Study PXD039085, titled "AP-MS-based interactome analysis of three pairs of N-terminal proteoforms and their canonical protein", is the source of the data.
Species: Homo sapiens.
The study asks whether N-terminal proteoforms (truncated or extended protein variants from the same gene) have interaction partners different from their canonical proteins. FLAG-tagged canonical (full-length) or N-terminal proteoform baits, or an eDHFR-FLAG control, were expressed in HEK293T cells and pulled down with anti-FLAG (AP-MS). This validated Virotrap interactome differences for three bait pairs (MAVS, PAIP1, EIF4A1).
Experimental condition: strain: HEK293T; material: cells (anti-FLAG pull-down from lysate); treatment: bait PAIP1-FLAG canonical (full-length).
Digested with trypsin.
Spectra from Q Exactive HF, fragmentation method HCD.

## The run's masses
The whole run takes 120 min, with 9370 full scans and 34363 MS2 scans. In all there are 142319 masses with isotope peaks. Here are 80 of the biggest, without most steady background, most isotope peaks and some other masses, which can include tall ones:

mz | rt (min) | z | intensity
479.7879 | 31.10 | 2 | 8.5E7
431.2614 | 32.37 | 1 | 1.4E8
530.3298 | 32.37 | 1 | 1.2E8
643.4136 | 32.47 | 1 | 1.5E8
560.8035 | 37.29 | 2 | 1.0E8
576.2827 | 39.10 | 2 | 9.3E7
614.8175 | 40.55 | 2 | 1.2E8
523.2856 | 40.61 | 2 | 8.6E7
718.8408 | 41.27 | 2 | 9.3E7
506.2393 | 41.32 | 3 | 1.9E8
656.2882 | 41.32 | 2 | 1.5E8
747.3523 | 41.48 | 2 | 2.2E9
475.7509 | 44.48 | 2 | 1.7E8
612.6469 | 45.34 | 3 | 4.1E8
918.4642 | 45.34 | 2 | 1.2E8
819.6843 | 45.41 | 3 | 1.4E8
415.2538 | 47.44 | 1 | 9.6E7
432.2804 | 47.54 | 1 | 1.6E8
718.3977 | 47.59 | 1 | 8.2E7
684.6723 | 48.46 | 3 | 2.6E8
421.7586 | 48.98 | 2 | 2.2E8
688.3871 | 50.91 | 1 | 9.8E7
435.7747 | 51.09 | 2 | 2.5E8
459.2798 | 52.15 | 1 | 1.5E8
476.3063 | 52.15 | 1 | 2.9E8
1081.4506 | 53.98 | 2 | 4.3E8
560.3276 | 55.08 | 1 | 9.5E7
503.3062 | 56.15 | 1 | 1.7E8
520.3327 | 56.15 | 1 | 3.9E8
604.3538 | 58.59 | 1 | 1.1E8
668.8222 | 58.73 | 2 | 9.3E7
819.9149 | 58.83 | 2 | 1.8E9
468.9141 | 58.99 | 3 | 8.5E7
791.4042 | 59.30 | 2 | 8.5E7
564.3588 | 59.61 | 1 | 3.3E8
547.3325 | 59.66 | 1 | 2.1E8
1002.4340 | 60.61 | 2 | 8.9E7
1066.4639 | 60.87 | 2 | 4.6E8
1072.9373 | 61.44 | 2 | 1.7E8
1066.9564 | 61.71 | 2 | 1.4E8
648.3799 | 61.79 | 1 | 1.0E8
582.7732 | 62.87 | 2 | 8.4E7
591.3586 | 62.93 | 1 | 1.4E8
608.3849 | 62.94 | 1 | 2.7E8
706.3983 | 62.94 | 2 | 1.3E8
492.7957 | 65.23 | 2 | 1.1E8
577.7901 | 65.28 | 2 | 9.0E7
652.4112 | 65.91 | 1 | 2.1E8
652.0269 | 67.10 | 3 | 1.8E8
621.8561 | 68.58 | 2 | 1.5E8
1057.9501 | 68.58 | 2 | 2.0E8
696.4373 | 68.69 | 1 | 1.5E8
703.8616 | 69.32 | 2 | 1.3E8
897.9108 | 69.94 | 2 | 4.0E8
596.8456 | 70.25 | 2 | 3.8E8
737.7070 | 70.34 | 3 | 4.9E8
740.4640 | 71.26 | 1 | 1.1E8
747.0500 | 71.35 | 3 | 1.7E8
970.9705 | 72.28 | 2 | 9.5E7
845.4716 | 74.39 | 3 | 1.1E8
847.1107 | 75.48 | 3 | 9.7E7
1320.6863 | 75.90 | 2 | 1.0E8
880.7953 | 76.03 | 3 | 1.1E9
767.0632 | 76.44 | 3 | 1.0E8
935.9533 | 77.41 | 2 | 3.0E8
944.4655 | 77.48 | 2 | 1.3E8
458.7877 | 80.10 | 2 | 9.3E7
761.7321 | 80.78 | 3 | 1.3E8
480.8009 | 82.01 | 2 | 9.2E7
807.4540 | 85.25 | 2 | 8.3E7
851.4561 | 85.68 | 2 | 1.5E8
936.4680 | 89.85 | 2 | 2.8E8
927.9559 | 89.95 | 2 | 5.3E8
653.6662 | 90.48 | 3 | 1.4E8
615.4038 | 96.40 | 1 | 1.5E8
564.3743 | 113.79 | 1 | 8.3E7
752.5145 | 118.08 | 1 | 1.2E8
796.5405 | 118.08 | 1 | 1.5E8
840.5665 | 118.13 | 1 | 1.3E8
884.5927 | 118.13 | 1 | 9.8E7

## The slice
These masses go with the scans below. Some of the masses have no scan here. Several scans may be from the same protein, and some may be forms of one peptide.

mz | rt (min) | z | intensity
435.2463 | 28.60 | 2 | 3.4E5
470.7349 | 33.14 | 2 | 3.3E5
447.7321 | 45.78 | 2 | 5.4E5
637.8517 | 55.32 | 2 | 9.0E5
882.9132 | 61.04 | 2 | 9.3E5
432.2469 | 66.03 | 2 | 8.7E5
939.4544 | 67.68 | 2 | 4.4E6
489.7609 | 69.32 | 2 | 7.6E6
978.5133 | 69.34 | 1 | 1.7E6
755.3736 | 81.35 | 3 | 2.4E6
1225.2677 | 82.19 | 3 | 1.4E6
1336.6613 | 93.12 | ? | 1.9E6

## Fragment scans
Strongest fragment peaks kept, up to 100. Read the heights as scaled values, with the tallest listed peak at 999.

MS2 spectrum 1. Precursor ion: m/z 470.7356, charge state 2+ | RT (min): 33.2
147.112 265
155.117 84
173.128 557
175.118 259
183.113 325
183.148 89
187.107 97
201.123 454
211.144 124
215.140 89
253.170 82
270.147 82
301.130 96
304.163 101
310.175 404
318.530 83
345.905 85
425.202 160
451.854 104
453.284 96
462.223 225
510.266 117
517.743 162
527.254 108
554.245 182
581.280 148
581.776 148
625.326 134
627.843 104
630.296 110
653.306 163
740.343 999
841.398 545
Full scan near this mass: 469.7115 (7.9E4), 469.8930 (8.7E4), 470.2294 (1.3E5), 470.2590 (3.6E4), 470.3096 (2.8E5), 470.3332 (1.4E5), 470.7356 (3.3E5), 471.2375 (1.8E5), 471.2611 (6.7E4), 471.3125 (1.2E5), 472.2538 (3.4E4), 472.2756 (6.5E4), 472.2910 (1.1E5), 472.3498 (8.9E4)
Candidate: VTSVEDYK
ID confidence: very strong
Alternative assignments: none found
Source protein: T-complex protein 1 subunit epsilon (CCT5, P48643)
Fragment matches: 740.343 is y6; 173.128 is a2; 841.398 is y7; 201.123 is b2; 310.175 is y2; 183.113 is b2-H2O; 147.112 is y1; 462.223 is precursor-NH3++; 554.245 is y4; 653.306 is y5; 425.202 is y3; 187.107 is internal-SV; 270.147 is b3-H2O

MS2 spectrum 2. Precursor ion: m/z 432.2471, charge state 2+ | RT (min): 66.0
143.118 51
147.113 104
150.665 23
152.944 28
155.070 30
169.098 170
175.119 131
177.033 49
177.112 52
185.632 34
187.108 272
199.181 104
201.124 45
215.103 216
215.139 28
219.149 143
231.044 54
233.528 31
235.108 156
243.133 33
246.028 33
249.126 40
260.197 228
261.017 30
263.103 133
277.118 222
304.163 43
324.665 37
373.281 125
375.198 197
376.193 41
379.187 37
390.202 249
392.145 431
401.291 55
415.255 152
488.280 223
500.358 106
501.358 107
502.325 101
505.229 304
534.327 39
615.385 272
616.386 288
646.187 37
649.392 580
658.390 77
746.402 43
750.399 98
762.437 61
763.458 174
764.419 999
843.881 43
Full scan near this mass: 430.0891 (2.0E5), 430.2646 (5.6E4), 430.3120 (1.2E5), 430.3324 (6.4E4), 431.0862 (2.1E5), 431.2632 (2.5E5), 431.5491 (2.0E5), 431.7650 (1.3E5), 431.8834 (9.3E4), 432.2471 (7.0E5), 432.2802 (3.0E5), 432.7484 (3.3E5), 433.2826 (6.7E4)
Candidate: VDFELIK
ID confidence: very strong
Alternative assignments: none found
Source protein: T-complex protein 1 subunit epsilon (CCT5, P48643)
Fragment matches: 764.419 is y6; 649.392 is y5; 392.145 is internal-DFE; 505.229 is internal-DFEL; 187.108 is a2; 390.202 is internal-FEL; 260.197 is y2; 215.103 is b2; 373.281 is y3; 147.113 is y1; 502.325 is y4; 746.402 is y6-H2O

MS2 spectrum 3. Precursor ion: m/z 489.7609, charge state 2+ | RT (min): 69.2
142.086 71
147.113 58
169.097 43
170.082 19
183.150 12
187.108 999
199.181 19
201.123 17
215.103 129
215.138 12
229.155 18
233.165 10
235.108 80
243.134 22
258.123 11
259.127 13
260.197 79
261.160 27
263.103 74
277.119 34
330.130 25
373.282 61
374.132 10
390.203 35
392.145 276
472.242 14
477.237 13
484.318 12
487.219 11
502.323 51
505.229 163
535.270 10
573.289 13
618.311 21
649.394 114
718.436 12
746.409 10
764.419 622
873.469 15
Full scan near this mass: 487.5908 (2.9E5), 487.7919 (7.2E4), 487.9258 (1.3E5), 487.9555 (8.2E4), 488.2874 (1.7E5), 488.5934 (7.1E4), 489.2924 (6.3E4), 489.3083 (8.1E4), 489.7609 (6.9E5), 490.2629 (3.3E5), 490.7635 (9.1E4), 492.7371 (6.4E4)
Relative to scan 2, the neutral mass is about 115.03 Da heavier. The peaks in common include that scan's y1, y2, y3, y4, y5 and y6. Moved by the same mass: scan 2's b2 to 330.130 (b3 here).
Candidate: DVDFELIK
ID confidence: very strong
Alternative assignments: none found
Source protein: T-complex protein 1 subunit epsilon (CCT5, P48643)
Fragment matches: 187.108 is a2; 764.419 is y6; 392.145 is internal-DFE; 505.229 is internal-DFEL; 215.103 is b2; 649.394 is y5; 235.108 is internal-DF-CO; 260.197 is y2; 263.103 is internal-DF; 373.282 is y3; 147.113 is y1; 502.323 is y4; 390.203 is internal-FEL; 277.119 is internal-FE; 330.130 is b3; 243.134 is internal-EL; 215.138 is internal-EL-CO; 484.318 is y4-H2O; 374.132 is internal-DFE-H2O; 746.409 is y6-H2O

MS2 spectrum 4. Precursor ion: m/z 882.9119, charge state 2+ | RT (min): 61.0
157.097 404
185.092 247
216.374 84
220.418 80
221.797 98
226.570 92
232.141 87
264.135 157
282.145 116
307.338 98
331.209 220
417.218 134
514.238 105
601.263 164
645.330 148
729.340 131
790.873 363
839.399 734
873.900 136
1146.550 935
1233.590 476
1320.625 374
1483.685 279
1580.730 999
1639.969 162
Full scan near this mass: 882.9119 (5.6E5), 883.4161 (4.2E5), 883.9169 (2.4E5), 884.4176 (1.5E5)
Candidate: SPPYSSPQEFAQDVGR
ID confidence: very strong
Alternative assignments: none found
Source protein: Transcription intermediary factor 1-beta (TRIM28, Q13263)
Fragment matches: 1580.730 is y14; 1146.550 is y10; 839.399 is y15++; 1233.590 is y11; 157.097 is a2; 1320.625 is y12; 790.873 is y14++; 1483.685 is y13; 185.092 is b2; 331.209 is y3; 601.263 is b6-H2O; 264.135 is b3-H2O; 645.330 is y6; 873.900 is precursor-H2O++; 282.145 is b3; 514.238 is b5-H2O; 232.141 is y2

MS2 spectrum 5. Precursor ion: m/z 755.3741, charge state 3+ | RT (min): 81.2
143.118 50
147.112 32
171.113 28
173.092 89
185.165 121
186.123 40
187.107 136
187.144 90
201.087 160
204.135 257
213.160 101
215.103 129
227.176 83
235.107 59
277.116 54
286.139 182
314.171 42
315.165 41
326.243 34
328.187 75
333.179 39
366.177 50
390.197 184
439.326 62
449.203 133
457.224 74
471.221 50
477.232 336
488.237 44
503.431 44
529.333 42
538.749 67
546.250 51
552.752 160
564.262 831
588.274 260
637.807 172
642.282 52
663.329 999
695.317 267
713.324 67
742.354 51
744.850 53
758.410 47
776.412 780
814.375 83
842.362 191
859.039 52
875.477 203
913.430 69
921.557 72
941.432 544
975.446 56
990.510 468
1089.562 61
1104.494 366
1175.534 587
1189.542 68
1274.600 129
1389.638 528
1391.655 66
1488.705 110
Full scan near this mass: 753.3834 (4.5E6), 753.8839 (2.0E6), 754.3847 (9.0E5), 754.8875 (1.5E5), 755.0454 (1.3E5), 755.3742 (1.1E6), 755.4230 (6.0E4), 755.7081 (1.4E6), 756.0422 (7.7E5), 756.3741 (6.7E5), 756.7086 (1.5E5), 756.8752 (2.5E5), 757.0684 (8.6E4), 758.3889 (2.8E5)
Candidate: AEFEVHEVYAVDVLVSSGEGK
ID confidence: very strong
Alternative assignments: none found
Source protein: Proliferation-associated protein 2G4 (PA2G4, Q9UQ80)
Fragment matches: 663.329 is y7; 564.262 is y6; 776.412 is y8; 1175.534 is b10; 941.432 is b8; 1389.638 is b12; 990.510 is y10; 1104.494 is b9; 477.232 is y5; 695.317 is b12++; 588.274 is b10++; 204.135 is y2; 875.477 is y9; 842.362 is b7; 390.197 is y4; 286.139 is internal-AVD; 637.807 is b11++; 201.087 is b2; 552.752 is b9++; 187.107 is y2-NH3; 449.203 is internal-YAVD; 1274.600 is b11; 215.103 is internal-VD; 185.165 is internal-VL-CO; 1488.705 is b13; 213.160 is internal-VL; 173.092 is a2; 814.375 is a7; 328.187 is internal-DVL; 713.324 is b6; 1089.562 is y11; 235.107 is internal-YA; 277.116 is internal-EF; 744.850 is b13++; 546.250 is y6-H2O; 366.177 is internal-EVH; 143.118 is internal-AV-CO; 471.221 is b8++; 758.410 is y8-H2O; 314.171 is internal-VDV; 315.165 is y3-H2O; 186.123 is y2-H2O; 333.179 is y3; 147.112 is y1; 171.113 is internal-AV

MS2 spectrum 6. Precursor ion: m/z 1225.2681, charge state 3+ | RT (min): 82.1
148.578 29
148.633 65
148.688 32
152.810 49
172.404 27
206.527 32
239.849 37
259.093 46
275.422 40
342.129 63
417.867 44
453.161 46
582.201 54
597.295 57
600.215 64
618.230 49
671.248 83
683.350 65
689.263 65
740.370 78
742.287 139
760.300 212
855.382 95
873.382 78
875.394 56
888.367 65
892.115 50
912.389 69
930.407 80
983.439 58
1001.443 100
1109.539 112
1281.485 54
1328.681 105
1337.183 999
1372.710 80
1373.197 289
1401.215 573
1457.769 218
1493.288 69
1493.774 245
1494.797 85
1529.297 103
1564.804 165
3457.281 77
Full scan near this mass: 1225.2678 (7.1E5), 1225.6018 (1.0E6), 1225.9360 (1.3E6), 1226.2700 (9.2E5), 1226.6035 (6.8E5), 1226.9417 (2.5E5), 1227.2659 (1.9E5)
Candidate: EEETEAAIGAPPTATEGPETKPVLMALAEGPGAEGPR
ID confidence: strong
Alternative assignments: none found
Source protein: Transcription intermediary factor 1-beta (TRIM28, Q13263)
Fragment matches: 1337.183 is y27++; 1401.215 is y29++; 1457.769 is y30++; 760.300 is b7; 1564.804 is y16; 742.287 is b7-H2O; 1328.681 is y27-NH3++; 1001.443 is b10; 855.382 is b8-H2O; 671.248 is b6-H2O; 1372.710 is y28++; 930.407 is b9; 740.370 is y8; 873.382 is b8; 912.389 is b9-H2O; 1493.288 is y31++; 689.263 is b6; 683.350 is y7; 600.215 is b5-H2O; 983.439 is b10-H2O; 618.230 is b5; 259.093 is b2

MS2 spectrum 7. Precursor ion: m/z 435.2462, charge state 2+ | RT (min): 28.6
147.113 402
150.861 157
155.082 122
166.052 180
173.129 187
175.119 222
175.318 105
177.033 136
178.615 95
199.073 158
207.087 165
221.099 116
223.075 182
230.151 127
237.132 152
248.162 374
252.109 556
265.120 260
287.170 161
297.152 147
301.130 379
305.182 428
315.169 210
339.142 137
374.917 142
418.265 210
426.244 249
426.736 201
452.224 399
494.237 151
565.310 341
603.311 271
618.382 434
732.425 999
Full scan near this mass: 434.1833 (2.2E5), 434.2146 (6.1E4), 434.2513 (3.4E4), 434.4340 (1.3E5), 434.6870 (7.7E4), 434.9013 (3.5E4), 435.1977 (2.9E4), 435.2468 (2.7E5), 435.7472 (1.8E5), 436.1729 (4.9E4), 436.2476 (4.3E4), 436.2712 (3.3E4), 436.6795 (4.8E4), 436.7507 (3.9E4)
Candidate: HNSLIGTK
ID confidence: very strong
Alternative assignments: none found
Source protein: Vigilin (HDLBP, Q00341)
Fragment matches: 732.425 is y7; 252.109 is b2; 618.382 is y6; 305.182 is y3; 147.113 is y1; 452.224 is b4; 248.162 is y2; 565.310 is b5; 426.244 is precursor-H2O++; 418.265 is y4; 315.169 is internal-NSL; 426.736 is precursor-NH3++; 287.170 is y3-H2O; 339.142 is b3; 230.151 is y2-H2O

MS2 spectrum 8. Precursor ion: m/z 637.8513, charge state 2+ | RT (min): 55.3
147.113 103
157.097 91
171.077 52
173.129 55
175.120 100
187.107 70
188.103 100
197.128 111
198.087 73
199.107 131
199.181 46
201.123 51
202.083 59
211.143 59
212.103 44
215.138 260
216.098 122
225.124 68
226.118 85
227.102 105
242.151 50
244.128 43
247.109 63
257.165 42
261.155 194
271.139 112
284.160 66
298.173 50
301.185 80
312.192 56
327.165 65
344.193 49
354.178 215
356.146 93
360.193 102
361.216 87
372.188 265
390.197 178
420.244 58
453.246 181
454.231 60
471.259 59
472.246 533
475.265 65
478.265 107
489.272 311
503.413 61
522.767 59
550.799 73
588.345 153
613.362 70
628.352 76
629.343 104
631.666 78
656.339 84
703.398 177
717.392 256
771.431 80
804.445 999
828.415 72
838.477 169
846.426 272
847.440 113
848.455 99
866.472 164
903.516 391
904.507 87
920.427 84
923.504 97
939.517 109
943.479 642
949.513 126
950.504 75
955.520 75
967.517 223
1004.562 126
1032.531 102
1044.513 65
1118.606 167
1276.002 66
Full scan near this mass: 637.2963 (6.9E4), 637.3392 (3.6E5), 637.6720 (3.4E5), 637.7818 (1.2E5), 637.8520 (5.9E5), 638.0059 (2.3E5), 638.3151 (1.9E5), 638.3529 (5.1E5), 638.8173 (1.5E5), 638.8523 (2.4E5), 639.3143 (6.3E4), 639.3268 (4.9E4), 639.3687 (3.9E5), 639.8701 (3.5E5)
Candidate: GVNTVTTLVENK
ID confidence: very strong
Alternative assignments: none found
Source protein: Large ribosomal subunit protein eL8 (RPL7A, P62424)
Fragment matches: 804.445 is y7; 903.516 is y8; 372.188 is b4; 215.138 is internal-TL; 354.178 is b4-H2O; 261.155 is y2; 453.246 is b5-H2O; 390.197 is y3; 703.398 is y6; 1118.606 is y10; 1004.562 is y9; 216.098 is internal-NT; 271.139 is b3; 197.128 is internal-TL-H2O; 629.343 is precursor-NH3++; 147.113 is y1; 188.103 is internal-NT-CO; 157.097 is b2; 198.087 is internal-NT-H2O; 550.799 is y10-H2O++; 454.231 is b5-NH3; 471.259 is b5; 173.129 is internal-TV-CO; 201.123 is internal-TV; 344.193 is a4; 244.128 is y2-NH3

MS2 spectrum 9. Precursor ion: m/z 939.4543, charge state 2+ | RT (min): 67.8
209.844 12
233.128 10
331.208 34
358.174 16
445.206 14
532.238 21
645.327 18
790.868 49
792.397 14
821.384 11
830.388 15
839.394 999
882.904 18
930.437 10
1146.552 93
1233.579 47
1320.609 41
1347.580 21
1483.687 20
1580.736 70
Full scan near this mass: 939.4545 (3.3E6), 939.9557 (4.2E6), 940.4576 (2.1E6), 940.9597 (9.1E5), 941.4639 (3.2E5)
Compared with scan 4, the neutral mass is about 113.08 Da heavier. Recurring here: scan 4's y3, y10, y12, y13, y14, y14++ and y15++.
Candidate: LSPPYSSPQEFAQDVGR
ID confidence: very strong
Alternative assignments: none found
Source protein: Transcription intermediary factor 1-beta (TRIM28, Q13263)
Fragment matches: 839.394 is y15++; 1146.552 is y10; 1580.736 is y14; 790.868 is y14++; 1233.579 is b11; 1320.609 is y12; 331.208 is y3; 532.238 is internal-PPYSS; 1483.687 is y13; 645.327 is b6; 882.904 is y16++; 358.174 is internal-PPY; 830.388 is y15-H2O++; 792.397 is y7; 445.206 is internal-SPPY; 930.437 is precursor-H2O++

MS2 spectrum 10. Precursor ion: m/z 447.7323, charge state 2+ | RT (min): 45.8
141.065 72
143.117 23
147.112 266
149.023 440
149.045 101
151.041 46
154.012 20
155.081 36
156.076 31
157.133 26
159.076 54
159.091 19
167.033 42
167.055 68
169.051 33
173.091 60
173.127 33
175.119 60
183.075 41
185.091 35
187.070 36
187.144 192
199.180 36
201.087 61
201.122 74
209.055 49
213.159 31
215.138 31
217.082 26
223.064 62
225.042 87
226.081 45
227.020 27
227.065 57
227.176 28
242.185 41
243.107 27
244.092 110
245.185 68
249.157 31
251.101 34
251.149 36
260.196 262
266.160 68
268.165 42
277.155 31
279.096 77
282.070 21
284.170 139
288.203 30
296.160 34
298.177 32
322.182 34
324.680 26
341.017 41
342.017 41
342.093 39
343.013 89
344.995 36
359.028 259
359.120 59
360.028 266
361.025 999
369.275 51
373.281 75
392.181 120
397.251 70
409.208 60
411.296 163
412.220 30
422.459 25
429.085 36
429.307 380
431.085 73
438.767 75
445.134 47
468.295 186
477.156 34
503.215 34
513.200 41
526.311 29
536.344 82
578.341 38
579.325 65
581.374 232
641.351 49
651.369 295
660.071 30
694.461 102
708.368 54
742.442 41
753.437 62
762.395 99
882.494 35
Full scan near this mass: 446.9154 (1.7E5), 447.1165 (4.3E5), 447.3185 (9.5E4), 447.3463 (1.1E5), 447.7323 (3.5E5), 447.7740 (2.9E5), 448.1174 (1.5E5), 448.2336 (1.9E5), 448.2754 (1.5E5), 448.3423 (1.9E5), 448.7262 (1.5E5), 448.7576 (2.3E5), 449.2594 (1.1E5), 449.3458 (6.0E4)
Candidate: DQDYILK
ID confidence: very strong
Alternative assignments: none found
Source protein: Proliferation-associated protein 2G4 (PA2G4, Q9UQ80)
Fragment matches: 651.369 is y5; 147.112 is y1; 260.196 is y2; 244.092 is b2; 762.395 is y6-NH3; 536.344 is y4; 373.281 is y3; 359.120 is b3; 227.065 is b2-NH3; 226.081 is b2-H2O; 242.185 is y2-H2O; 342.093 is b3-NH3

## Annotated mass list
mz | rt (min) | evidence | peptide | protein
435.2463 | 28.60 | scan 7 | HNSLIGTK | HDLBP
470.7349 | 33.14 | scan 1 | VTSVEDYK | CCT5
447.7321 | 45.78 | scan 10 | DQDYILK | PA2G4
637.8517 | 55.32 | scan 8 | GVNTVTTLVENK | RPL7A
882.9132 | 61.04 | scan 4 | SPPYSSPQEFAQDVGR | TRIM28
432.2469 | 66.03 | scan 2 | VDFELIK | CCT5
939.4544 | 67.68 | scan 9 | LSPPYSSPQEFAQDVGR | TRIM28
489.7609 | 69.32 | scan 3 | DVDFELIK | CCT5
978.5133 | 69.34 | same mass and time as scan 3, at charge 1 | DVDFELIK | CCT5
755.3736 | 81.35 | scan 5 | AEFEVHEVYAVDVLVSSGEGK | PA2G4
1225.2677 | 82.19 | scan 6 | EEETEAAIGAPPTATEGPETKPVLMALAEGPGAEGPR | TRIM28
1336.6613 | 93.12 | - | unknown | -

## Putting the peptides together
- Scans 1, 2 and 3: 3 peptides of T-complex protein 1 subunit epsilon (CCT5, P48643). These scans cover residues 203-210 and 268-275 of its 541 residues.
- Scans 4, 6 and 9: 3 peptides of Transcription intermediary factor 1-beta (TRIM28, Q13263). These scans cover residues 555-591 and 751-767 of its 835 residues.
- Scans 5 and 10: 2 peptides of Proliferation-associated protein 2G4 (PA2G4, Q9UQ80). These scans cover residues 95-101 and 216-236 of its 394 residues.